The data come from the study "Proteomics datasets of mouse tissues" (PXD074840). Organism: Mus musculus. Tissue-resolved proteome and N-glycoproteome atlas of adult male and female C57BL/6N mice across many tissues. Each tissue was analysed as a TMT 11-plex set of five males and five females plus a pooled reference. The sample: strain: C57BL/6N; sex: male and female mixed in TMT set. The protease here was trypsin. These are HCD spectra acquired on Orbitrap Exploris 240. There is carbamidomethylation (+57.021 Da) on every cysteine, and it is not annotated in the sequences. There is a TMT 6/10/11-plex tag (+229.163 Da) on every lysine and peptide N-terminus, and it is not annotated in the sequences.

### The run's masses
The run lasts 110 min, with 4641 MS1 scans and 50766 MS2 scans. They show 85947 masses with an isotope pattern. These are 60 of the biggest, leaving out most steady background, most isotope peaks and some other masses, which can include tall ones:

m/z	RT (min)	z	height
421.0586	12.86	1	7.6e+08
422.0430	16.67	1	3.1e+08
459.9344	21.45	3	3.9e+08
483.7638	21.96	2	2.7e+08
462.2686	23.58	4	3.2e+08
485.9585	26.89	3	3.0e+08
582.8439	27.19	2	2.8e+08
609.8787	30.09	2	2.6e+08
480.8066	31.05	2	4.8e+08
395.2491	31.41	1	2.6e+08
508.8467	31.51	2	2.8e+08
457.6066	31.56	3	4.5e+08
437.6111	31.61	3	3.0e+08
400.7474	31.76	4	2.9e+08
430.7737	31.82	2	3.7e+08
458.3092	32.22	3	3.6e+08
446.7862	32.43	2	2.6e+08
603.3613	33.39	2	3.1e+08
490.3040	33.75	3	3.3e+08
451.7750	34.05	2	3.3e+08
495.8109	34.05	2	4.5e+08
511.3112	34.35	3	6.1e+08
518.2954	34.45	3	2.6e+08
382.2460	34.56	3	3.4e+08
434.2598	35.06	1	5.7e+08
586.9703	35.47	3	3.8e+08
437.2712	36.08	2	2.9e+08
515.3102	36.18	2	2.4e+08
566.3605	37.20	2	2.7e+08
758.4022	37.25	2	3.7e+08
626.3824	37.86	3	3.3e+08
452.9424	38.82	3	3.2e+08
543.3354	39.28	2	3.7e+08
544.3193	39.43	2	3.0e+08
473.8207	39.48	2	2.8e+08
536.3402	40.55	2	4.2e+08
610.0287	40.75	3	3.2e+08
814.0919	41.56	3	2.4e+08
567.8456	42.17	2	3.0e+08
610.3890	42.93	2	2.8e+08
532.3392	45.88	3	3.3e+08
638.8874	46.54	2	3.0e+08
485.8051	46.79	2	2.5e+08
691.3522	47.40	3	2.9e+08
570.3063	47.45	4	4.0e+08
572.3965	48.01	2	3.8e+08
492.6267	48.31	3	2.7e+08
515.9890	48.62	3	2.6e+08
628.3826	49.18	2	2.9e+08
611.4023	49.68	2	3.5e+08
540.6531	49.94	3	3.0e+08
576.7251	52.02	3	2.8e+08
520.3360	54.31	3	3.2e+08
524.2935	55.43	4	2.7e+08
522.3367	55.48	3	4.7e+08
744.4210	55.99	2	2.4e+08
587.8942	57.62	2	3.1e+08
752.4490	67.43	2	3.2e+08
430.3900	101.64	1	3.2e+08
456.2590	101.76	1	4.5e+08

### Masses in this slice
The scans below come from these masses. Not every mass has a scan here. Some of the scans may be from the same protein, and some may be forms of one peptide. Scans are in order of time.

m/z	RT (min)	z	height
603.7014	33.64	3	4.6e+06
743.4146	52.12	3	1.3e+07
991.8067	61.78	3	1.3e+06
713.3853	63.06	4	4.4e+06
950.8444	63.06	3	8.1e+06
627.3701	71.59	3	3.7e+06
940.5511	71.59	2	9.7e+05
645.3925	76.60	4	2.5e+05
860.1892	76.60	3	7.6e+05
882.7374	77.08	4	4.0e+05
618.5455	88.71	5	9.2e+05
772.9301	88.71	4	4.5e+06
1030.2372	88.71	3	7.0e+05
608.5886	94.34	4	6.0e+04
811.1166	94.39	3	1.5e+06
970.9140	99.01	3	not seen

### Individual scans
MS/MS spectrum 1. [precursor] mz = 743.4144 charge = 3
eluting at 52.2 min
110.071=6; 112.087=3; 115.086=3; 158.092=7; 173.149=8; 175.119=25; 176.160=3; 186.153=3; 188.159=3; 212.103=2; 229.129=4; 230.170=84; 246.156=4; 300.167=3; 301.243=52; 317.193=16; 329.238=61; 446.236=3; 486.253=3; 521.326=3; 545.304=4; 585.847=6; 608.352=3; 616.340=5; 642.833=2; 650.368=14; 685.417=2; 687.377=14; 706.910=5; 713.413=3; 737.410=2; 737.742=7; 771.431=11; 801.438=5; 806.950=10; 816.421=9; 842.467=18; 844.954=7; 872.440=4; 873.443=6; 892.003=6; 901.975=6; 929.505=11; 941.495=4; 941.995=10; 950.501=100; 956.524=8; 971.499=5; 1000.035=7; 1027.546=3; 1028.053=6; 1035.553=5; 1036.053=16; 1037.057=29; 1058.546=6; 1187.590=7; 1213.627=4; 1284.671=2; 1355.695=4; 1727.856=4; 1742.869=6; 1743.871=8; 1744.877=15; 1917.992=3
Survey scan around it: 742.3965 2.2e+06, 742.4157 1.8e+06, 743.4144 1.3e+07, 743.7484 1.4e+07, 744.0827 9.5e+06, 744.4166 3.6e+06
Labelled peaks: 112.087 = imm R-NH3, 158.092 = y1-NH3+, 175.119 = y1+, 212.103 = int. PN, 229.129 = y2-NH3+, 230.170 = tag ion, 246.156 = y2+, 300.167 = y3-NH3+, 301.243 = a1+, 317.193 = y3+, 329.238 = b1+, 446.236 = y4+, 521.326 = b6++, 545.304 = y5+, 585.847 = b7++, 616.340 = y6+, 650.368 = b8++, 687.377 = y7+, 706.910 = b9++, 713.413 = int. PNSGK, 737.410 = p-H2O+++, 737.742 = p-NH3+++, 771.431 = b10++, 801.438 = y13++, 806.950 = b11++, 816.421 = y8+, 842.467 = b12++, 844.954 = y14++, 892.003 = b13++, 901.975 = y15++, 929.505 = y9+, 941.495 = y16-H2O++, 941.995 = y16-NH3++, 950.501 = y16++, 956.524 = b14++, 1058.546 = y10+, 1187.590 = y11+
Sequences that fit: {"VPNSGKEEIEAAVEAAR": "99%"}
Protein: 2-aminomuconic semialdehyde dehydrogenase (Aldh8a1, Q8BH00)

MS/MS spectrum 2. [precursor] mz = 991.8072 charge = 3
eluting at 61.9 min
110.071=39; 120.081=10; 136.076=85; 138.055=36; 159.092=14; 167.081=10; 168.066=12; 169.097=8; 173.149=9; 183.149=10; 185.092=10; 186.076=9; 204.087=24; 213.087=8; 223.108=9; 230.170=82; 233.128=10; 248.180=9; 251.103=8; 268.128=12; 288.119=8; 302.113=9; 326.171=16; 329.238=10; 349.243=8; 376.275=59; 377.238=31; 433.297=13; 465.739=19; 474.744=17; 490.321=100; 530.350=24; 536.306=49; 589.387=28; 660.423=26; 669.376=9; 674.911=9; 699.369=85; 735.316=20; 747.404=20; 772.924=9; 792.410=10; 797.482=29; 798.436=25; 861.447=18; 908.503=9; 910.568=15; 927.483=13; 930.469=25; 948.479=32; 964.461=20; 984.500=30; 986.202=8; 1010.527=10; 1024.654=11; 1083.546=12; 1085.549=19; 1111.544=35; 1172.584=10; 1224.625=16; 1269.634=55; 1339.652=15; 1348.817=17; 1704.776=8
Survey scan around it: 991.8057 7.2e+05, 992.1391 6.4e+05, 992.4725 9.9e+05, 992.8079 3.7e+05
Labelled peaks: 120.081 = imm F, 136.076 = imm Y, 167.081 = int. PS-H2O, 185.092 = int. PS, 213.087 = int. DP, 223.108 = int. SY-CO, 230.170 = tag ion, 251.103 = int. SY, 288.119 = int. TGE, 349.243 = a1+, 376.275 = y1+, 377.238 = b1+, 490.321 = b2+, 536.306 = y2+, 699.369 = y3+, 735.316 = int. PCNSYI, 747.404 = b4+, 798.436 = y4+, 861.447 = b5+, 927.483 = y5+, 930.469 = b6-H2O+, 948.479 = b6+, 984.500 = y6+, 1083.546 = a7+, 1085.549 = y7+, 1111.544 = b7+, 1172.584 = y8+, 1224.625 = b8+, 1269.634 = y9+, 1339.652 = b9+, 1704.776 = b12+
Sequences that fit: {"FLPCNSYIDSYDPSTGEVYCK": "99%"}
Protein: 2-aminomuconic semialdehyde dehydrogenase (Aldh8a1, Q8BH00)

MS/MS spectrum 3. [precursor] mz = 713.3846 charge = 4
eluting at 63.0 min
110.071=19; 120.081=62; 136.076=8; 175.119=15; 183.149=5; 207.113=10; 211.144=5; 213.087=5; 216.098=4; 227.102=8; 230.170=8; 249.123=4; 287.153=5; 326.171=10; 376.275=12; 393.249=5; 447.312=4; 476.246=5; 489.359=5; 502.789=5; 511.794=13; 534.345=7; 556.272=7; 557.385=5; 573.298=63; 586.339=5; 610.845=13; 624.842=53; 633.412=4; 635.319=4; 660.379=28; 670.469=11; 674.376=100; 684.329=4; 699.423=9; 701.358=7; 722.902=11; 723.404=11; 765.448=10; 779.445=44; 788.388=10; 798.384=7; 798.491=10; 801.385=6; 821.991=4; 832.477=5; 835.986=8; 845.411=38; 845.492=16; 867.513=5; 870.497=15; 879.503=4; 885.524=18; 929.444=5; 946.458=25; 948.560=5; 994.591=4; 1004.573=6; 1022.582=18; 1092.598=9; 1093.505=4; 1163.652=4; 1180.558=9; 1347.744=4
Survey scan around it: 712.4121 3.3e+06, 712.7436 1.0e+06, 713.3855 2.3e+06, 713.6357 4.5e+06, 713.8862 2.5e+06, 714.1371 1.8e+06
Labelled peaks: 110.071 = imm H, 120.081 = imm F, 175.119 = y1+, 183.149 = int. PL-CO, 211.144 = int. PL, 216.098 = int. SQ, 227.102 = int. PE, 230.170 = tag ion, 249.123 = int. FT, 287.153 = y5++, 326.171 = int. PEV, 476.246 = y4+, 502.789 = b8-H2O++, 511.794 = b8++, 556.272 = y5-NH3+, 573.298 = y5+, 586.339 = b4+, 624.842 = b10++, 674.376 = b11++, 684.329 = y6-NH3+, 699.423 = b5+, 701.358 = y6+, 722.902 = b12++, 723.404 = b12++ M+1, 779.445 = b13++, 788.388 = y7+, 798.491 = b6+, 835.986 = b14++, 845.411 = y8+, 867.513 = b7-H2O+, 870.497 = b15-H2O++, 879.503 = b15++, 885.524 = b7+, 946.458 = y9+, 994.591 = a8+, 1004.573 = b8-H2O+, 1022.582 = b8+, 1180.558 = y11+, 1347.744 = b11+
Sequences that fit: {"VGEALVSHPEVPLISFTGSQPTAER": "99%"}
Protein: 2-aminomuconic semialdehyde dehydrogenase (Aldh8a1, Q8BH00)

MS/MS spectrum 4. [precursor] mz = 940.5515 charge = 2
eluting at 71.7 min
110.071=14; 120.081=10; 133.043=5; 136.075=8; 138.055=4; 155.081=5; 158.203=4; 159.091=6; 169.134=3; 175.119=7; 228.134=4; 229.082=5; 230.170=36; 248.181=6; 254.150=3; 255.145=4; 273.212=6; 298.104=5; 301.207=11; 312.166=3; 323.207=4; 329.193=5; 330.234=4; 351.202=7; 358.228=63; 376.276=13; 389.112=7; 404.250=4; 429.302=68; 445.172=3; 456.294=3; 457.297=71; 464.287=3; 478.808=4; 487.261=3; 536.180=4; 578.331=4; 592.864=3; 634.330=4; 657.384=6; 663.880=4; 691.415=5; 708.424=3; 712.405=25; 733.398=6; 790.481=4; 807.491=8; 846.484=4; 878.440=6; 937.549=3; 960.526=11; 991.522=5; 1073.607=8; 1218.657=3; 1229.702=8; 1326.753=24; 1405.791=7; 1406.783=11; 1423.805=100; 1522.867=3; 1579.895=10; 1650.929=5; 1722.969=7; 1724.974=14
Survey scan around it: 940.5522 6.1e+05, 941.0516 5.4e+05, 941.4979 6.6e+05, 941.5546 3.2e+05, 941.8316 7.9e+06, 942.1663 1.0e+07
Labelled peaks: 120.081 = imm F, 155.081 = int. PG, 175.119 = y1+, 228.134 = int. IN, 230.170 = tag ion, 254.150 = int. GVP, 255.145 = y2-NH3+, 273.212 = a1+, 301.207 = b1+, 312.166 = y3-NH3+, 329.193 = y3+, 330.234 = a2+, 351.202 = int. GVPP, 358.228 = b2+, 429.302 = a3+, 457.297 = b3+, 464.287 = int. PPGVI, 487.261 = y5+, 578.331 = y11-NH3++, 634.330 = y6+, 663.880 = y13++, 708.424 = b6+, 712.405 = y14++, 733.398 = y7+, 807.491 = b7+, 846.484 = y8+, 960.526 = y9+, 1073.607 = y10+, 1229.702 = y12+, 1326.753 = y13+, 1405.791 = y14-H2O+, 1406.783 = y14-NH3+, 1423.805 = y14+, 1522.867 = y15+, 1579.895 = y16+
Sequences that fit: {"AGVPPGVINIVFGTGPR": "99%"}
Protein: 2-aminomuconic semialdehyde dehydrogenase (Aldh8a1, Q8BH00)

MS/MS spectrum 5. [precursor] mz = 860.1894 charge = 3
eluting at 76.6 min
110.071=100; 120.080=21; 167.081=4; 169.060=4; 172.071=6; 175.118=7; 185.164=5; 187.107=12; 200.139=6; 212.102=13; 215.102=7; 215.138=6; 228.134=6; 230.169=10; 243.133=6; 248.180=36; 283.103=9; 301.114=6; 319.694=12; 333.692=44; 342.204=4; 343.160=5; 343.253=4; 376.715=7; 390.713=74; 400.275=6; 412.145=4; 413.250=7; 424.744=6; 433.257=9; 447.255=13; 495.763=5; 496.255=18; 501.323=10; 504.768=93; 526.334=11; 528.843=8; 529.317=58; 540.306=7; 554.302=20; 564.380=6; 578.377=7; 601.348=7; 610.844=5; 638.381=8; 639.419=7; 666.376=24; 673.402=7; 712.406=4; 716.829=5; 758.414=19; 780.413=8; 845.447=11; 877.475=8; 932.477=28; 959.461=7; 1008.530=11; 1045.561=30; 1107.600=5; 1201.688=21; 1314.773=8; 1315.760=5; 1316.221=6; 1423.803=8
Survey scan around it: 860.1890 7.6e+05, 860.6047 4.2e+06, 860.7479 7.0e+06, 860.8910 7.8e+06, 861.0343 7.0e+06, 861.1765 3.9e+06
Relative to scan 4, this peptide measures about 698.46 Da heavier. The peaks in common include that scan's y1+, y14+ and y14++.
Labelled peaks: 120.080 = imm F, 175.118 = y1+, 230.169 = tag ion, 343.253 = b1+, 528.843 = b6++, 578.377 = b7++, 712.406 = y14++, 1423.803 = y14+
Sequences that fit: {"LLDKAGVPPGVINIVFGTGPR": "60%", "something else": "40%"}
Protein: 2-aminomuconic semialdehyde dehydrogenase (Aldh8a1, Q8BH00), if the peptide is right

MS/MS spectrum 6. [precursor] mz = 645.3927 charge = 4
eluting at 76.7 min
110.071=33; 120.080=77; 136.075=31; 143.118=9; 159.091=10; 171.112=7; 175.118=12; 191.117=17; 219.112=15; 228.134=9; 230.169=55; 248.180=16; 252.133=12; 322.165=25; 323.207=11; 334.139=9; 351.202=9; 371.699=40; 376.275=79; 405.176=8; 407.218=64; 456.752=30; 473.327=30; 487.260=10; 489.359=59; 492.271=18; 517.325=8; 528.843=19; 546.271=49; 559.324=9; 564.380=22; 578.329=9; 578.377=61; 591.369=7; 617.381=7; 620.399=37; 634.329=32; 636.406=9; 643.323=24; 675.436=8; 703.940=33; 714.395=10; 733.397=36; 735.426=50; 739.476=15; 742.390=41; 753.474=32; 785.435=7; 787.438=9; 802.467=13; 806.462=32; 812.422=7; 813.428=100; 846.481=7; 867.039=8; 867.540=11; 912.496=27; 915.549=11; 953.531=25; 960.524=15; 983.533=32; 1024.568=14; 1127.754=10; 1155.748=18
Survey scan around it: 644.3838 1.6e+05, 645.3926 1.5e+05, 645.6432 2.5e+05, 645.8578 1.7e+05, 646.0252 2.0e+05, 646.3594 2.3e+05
Relative to scan 4, this peptide measures about 698.45 Da heavier. Recurring here: that scan's y1+, y5+, y6+, y7+, y8+ and y9+. Shifted by that mass: scan 4's b3+ to 1155.748 (b7+ here).
Labelled peaks: 120.080 = imm F, 175.118 = y1+, 228.134 = int. AGV, 230.169 = tag ion, 252.133 = int. PPG, 351.202 = int. GVPP, 487.260 = y5+, 528.843 = b6++, 578.329 = y11-NH3++, 578.377 = b7++, 634.329 = y6+, 675.436 = b9++, 703.940 = b10++, 733.397 = y7+, 753.474 = b11++, 846.481 = y8+, 867.039 = b13++, 867.540 = b13++ M+1, 960.524 = y9+, 1127.754 = a7+, 1155.748 = b7+
Sequences that fit: {"LLDKAGVPPGVINIVFGTGPR": "99%"}
Protein: 2-aminomuconic semialdehyde dehydrogenase (Aldh8a1, Q8BH00)
Likely interfering peptide: SNDPVAVAFADMLK (3+, m/z 646.03): 376.275 = y1+, 489.359 = y2+, 546.271 = b3+, 620.399 = y3+, 643.323 = b4+, 735.426 = y4+, 742.390 = b5+, 806.462 = y5+, 813.428 = b6+, 912.496 = b7+, 953.531 = y6+, 983.533 = b8+, 1024.568 = y7+

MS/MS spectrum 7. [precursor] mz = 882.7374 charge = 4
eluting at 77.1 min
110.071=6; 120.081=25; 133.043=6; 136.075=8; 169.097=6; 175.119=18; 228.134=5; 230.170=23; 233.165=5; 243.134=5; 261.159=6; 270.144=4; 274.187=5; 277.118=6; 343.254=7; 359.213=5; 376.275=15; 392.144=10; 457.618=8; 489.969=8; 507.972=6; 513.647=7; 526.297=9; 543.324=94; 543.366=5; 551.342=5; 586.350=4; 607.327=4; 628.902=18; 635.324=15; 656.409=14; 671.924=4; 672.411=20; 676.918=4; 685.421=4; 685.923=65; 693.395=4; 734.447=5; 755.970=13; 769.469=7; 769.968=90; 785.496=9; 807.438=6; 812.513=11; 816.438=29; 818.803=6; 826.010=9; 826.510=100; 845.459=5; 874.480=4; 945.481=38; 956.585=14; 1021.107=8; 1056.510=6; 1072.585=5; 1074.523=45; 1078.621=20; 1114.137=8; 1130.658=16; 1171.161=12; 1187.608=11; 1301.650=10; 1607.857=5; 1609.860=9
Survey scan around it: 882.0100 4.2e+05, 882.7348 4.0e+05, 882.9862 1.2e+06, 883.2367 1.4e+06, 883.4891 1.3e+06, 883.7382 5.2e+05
Labelled peaks: 120.081 = imm F, 133.043 = imm C(cam), 169.097 = int. PA, 175.119 = y1+, 228.134 = int. NL, 230.170 = tag ion, 233.165 = int. IF-CO, 243.134 = int. LE, 261.159 = int. IF, 270.144 = int. PAT, 274.187 = y2+, 277.118 = int. FE, 343.254 = b1+, 392.144 = int. FED, 526.297 = y5-NH3+, 543.324 = y5+, 543.366 = b3+, 586.350 = int. GGKN, 628.902 = b8++, 656.409 = y6+, 672.411 = b4+, 676.918 = b9-H2O++, 685.923 = b9++, 734.447 = b10++, 769.968 = b11++, 785.496 = b5+, 816.438 = y7+, 826.510 = b12++, 945.481 = y8+, 956.585 = b14++, 1021.107 = b15++, 1056.510 = y9-H2O+, 1074.523 = y9+, 1078.621 = b16++, 1114.137 = b17++, 1171.161 = b18++, 1187.608 = y10+, 1301.650 = y11+
Sequences that fit: {"LSLELGGKNPAIIFEDANLEECIPATVR": "99%"}
Protein: 2-aminomuconic semialdehyde dehydrogenase (Aldh8a1, Q8BH00)

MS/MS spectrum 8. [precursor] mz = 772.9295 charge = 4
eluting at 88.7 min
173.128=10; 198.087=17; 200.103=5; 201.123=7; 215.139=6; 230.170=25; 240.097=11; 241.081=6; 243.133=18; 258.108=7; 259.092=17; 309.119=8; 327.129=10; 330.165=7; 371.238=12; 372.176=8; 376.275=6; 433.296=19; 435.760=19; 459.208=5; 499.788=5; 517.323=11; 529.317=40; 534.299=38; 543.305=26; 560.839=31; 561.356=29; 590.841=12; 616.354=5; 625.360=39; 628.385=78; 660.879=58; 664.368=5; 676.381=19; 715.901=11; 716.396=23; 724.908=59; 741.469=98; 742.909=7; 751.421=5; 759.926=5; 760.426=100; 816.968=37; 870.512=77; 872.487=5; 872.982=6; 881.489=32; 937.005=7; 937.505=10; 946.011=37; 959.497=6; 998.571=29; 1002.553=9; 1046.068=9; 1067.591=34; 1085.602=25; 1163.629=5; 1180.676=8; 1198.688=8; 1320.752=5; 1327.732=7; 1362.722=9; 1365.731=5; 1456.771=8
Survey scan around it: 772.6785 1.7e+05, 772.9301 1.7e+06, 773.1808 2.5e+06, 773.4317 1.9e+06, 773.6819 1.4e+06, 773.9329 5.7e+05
Labelled peaks: 173.128 = int. SL-CO, 200.103 = int. AQ, 201.123 = int. SL, 215.139 = int. LE-CO, 230.170 = tag ion, 240.097 = int. EQ-H2O, 241.081 = int. EE-H2O, 243.133 = int. LE, 258.108 = int. EQ, 259.092 = int. EE, 330.165 = int. SLE, 372.176 = int. LEE, 376.275 = y1+, 433.296 = y2+, 459.208 = int. SLEE, 517.323 = y5++, 529.317 = b3+, 560.839 = y6++, 561.356 = y3+, 616.354 = y7-H2O++, 625.360 = y7++, 628.385 = b4+, 660.879 = y8++, 676.381 = y4+, 715.901 = y9-H2O++, 716.396 = y9-NH3++, 724.908 = y9++, 741.469 = b5+, 751.421 = y10-H2O++, 760.426 = y10++, 816.968 = y11++, 870.512 = b6+, 872.487 = y12-H2O++, 872.982 = y12-NH3++, 881.489 = y12++, 937.005 = y13-H2O++, 937.505 = y13-NH3++, 946.011 = y13++, 998.571 = b7+, 1002.553 = y14++, 1046.068 = y15++, 1067.591 = b8-H2O+, 1085.602 = b8+, 1180.676 = b9-H2O+, 1198.688 = b9+, 1320.752 = y8+, 1327.732 = b10+, 1456.771 = b11+
Sequences that fit: {"LADVLEQSLEELAQAESKDQGK": "99%"}
Protein: 2-aminomuconic semialdehyde dehydrogenase (Aldh8a1, Q8BH00)

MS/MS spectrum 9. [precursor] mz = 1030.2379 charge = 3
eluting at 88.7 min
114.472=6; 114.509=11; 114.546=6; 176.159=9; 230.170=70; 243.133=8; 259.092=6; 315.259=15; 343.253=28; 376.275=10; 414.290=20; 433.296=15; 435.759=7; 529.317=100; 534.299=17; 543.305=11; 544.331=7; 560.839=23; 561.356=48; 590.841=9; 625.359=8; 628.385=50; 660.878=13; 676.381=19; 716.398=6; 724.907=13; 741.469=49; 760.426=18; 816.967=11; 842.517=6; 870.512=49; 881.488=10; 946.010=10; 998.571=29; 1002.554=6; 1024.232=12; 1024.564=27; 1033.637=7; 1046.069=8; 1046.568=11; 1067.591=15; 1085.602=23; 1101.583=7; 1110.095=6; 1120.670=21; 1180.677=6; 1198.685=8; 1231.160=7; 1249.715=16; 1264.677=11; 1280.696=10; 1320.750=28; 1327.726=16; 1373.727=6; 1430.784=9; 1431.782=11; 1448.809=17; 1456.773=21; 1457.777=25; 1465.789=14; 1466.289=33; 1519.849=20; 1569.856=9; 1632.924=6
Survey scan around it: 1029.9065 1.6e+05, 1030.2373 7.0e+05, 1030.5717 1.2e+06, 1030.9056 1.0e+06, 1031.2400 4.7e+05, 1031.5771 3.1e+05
The same neutral mass as scan 8, at another charge and at about the same time. Shared peaks include scan 8's y8++, y9++, y10++, y11++, y12++, y13++, y14++ and y15++.
Labelled peaks: 230.170 = tag ion, 243.133 = int. LE, 259.092 = int. EE, 315.259 = a1+, 343.253 = b1+, 376.275 = y1+, 414.290 = b2+, 433.296 = y2+, 529.317 = b3+, 544.331 = y3-NH3+, 560.839 = y6++, 561.356 = y3+, 625.359 = y7++, 628.385 = b4+, 660.878 = y8++, 676.381 = y4+, 716.398 = y9-NH3++, 724.907 = y9++, 741.469 = b5+, 760.426 = y10++, 816.967 = y11++, 842.517 = a6+, 870.512 = b6+, 881.488 = y12++, 946.010 = y13++, 998.571 = b7+, 1002.554 = y14++, 1024.232 = p-H2O+++, 1024.564 = p-NH3+++, 1033.637 = y5+, 1046.069 = y15++, 1046.568 = y15++ M+1, 1067.591 = b8-H2O+, 1085.602 = b8+, 1101.583 = y16-NH3++, 1110.095 = y16++, 1120.670 = y6+, 1180.677 = b9-H2O+, 1198.685 = b9+, 1231.160 = y18++, 1249.715 = y7+, 1264.677 = b19++, 1280.696 = y19++, 1320.750 = y8+, 1327.726 = b10+, 1373.727 = y21++, 1431.782 = y9-NH3+, 1448.809 = y9+, 1456.773 = b11+, 1457.777 = b11+ M+1, 1519.849 = y10+, 1569.856 = b12+, 1632.924 = y11+
Sequences that fit: {"LADVLEQSLEELAQAESKDQGK": "99%"}
Protein: 2-aminomuconic semialdehyde dehydrogenase (Aldh8a1, Q8BH00)

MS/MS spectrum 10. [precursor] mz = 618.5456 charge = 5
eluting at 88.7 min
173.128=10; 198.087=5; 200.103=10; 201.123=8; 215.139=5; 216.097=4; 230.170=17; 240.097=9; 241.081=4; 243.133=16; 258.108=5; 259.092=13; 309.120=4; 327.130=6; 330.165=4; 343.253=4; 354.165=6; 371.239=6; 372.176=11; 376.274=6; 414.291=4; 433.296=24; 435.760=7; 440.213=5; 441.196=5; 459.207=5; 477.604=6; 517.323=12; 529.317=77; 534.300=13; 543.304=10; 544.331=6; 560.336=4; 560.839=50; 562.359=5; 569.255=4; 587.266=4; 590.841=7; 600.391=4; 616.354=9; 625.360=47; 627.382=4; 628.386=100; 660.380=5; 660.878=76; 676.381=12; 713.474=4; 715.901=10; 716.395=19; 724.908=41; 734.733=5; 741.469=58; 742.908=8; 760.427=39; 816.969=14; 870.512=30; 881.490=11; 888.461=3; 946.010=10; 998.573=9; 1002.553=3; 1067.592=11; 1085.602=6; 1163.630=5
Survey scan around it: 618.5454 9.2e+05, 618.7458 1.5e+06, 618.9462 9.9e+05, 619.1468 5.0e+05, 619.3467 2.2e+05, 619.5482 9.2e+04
Same neutral mass as scan 9, in a different charge state and at about the same time. Recurring here: scan 9's y7++, y8++, y9++, y10++, y11++, y12++, y13++ and y14++.
Labelled peaks: 173.128 = int. SL-CO, 198.087 = int. QS-H2O, 200.103 = int. AQ, 201.123 = int. SL, 215.139 = int. LE-CO, 216.097 = int. QS, 230.170 = tag ion, 240.097 = int. EQ-H2O, 241.081 = int. EE-H2O, 243.133 = int. LE, 258.108 = int. EQ, 259.092 = int. EE, 330.165 = int. SLE, 343.253 = b1+, 354.165 = int. LEE-H2O, 372.176 = int. LEE, 376.274 = y1+, 414.291 = b2+, 433.296 = y2+, 459.207 = int. SLEE, 517.323 = y5++, 529.317 = b3+, 544.331 = y3-NH3+, 560.839 = y6++, 600.391 = a4+, 616.354 = y7-H2O++, 625.360 = y7++, 628.386 = b4+, 660.878 = y8++, 676.381 = y4+, 713.474 = a5+, 715.901 = y9-H2O++, 716.395 = y9-NH3++, 724.908 = y9++, 741.469 = b5+, 760.427 = y10++, 816.969 = y11++, 870.512 = b6+, 881.490 = y12++, 946.010 = y13++, 998.573 = b7+, 1002.553 = y14++, 1067.592 = b8-H2O+, 1085.602 = b8+
Sequences that fit: {"LADVLEQSLEELAQAESKDQGK": "99%"}
Protein: 2-aminomuconic semialdehyde dehydrogenase (Aldh8a1, Q8BH00)

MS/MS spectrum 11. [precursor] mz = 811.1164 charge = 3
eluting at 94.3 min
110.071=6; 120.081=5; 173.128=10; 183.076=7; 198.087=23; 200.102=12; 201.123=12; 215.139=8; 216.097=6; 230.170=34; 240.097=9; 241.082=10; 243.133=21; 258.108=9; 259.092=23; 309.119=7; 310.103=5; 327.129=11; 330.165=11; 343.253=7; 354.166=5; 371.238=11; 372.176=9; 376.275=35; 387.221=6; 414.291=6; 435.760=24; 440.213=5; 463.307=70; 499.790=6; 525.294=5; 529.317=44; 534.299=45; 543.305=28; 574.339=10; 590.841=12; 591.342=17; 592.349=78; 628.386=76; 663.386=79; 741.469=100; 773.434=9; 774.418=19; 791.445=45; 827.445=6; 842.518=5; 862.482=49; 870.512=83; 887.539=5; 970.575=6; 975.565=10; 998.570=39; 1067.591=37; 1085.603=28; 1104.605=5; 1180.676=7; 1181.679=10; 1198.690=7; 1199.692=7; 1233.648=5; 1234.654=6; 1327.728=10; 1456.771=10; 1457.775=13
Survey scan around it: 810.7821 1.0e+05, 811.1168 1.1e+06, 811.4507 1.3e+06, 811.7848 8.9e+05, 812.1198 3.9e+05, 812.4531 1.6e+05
Against scan 8, the neutral mass is about 657.36 Da lighter. The peaks in common include scan 8's b5+, b6+, b7+, b8+, b9+, b10+, b11+ and y1+. Shifted by that mass: that scan's y8+ to 663.386 (y4+ here).
Labelled peaks: 173.128 = int. SL-CO, 198.087 = int. QS-H2O, 200.102 = int. AQ, 201.123 = int. SL, 215.139 = int. LE-CO, 216.097 = int. QS, 230.170 = tag ion, 240.097 = int. EQ-H2O, 241.082 = int. EE-H2O, 243.133 = int. LE, 258.108 = int. EQ, 259.092 = int. EE, 330.165 = int. SLE, 343.253 = b1+, 354.166 = int. LEE-H2O, 372.176 = int. LEE, 376.275 = y1+, 387.221 = y5-H2O++, 414.291 = b2+, 463.307 = y2+, 529.317 = b3+, 574.339 = y3-H2O+, 592.349 = y3+, 628.386 = b4+, 663.386 = y4+, 741.469 = b5+, 773.434 = y5-H2O+, 774.418 = y5-NH3+, 791.445 = y5+, 842.518 = a6+, 862.482 = y6+, 870.512 = b6+, 970.575 = a7+, 975.565 = y7+, 998.570 = b7+, 1067.591 = b8-H2O+, 1085.603 = b8+, 1104.605 = y8+, 1180.676 = b9-H2O+, 1181.679 = b9-H2O+ M+1, 1198.690 = b9+, 1199.692 = b9+ M+1, 1233.648 = y9+, 1234.654 = y9+ M+1, 1327.728 = b10+, 1456.771 = b11+, 1457.775 = b11+ M+1
Sequences that fit: {"LADVLEQSLEELAQAESK": "99%"}
Protein: 2-aminomuconic semialdehyde dehydrogenase (Aldh8a1, Q8BH00)

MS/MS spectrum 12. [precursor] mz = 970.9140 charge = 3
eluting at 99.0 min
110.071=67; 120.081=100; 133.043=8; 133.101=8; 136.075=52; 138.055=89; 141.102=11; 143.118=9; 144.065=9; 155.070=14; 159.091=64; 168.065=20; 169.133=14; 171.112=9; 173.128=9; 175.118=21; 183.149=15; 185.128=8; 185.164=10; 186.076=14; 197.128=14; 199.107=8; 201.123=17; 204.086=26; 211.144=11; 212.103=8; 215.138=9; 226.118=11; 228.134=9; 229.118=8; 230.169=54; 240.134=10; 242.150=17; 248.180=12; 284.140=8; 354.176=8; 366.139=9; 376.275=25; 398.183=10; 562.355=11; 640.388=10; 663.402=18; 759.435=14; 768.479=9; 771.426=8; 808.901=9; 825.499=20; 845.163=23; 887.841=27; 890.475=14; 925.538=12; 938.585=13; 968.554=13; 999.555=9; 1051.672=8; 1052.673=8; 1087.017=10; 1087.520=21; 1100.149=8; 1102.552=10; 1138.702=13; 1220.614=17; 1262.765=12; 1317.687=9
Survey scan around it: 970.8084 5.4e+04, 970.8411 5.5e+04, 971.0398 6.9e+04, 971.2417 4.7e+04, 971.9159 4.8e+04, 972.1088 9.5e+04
Labelled peaks: 136.075 = imm Y, 159.091 = imm W, 230.169 = tag ion, 242.150 = int. GIA, 376.275 = y1+, 398.183 = int. PWN, 562.355 = y2+, 663.402 = y3+, 768.479 = b6+, 825.499 = b7+, 938.585 = b8+, 1051.672 = b9+, 1052.673 = b9+ M+1, 1138.702 = b10+, 1262.765 = y8+
Sequences that fit: {"TPVGIAGLISPWNLPLYLLTWK": "90%"}
Protein: 2-aminomuconic semialdehyde dehydrogenase (Aldh8a1, Q8BH00)

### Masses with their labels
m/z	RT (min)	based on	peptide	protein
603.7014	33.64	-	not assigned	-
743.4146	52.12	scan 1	VPNSGKEEIEAAVEAAR	Aldh8a1
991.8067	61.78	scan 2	FLPCNSYIDSYDPSTGEVYCK	Aldh8a1
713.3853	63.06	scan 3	VGEALVSHPEVPLISFTGSQPTAER	Aldh8a1
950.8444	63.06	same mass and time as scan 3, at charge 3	VGEALVSHPEVPLISFTGSQPTAER	Aldh8a1
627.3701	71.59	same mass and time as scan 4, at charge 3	AGVPPGVINIVFGTGPR	Aldh8a1
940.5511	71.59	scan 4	AGVPPGVINIVFGTGPR	Aldh8a1
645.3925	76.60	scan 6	LLDKAGVPPGVINIVFGTGPR	Aldh8a1
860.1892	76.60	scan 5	LLDKAGVPPGVINIVFGTGPR (uncertain)	Aldh8a1, if the peptide is right
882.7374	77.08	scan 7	LSLELGGKNPAIIFEDANLEECIPATVR	Aldh8a1
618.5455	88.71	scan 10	LADVLEQSLEELAQAESKDQGK	Aldh8a1
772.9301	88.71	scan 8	LADVLEQSLEELAQAESKDQGK	Aldh8a1
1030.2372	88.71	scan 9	LADVLEQSLEELAQAESKDQGK	Aldh8a1
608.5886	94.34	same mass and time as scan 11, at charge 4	LADVLEQSLEELAQAESK	Aldh8a1
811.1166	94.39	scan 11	LADVLEQSLEELAQAESK	Aldh8a1
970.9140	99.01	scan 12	TPVGIAGLISPWNLPLYLLTWK	Aldh8a1

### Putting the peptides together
- Scans 1, 2, 3, 4, 6, 7, 8, 9, 10, 11 and 12: 9 peptides of 2-aminomuconic semialdehyde dehydrogenase (Aldh8a1, Q8BH00). These scans cover residues 18-55, 76-97, 143-164, 193-238 and 250-277 of its 487 residues. Scan 5 may belong here too.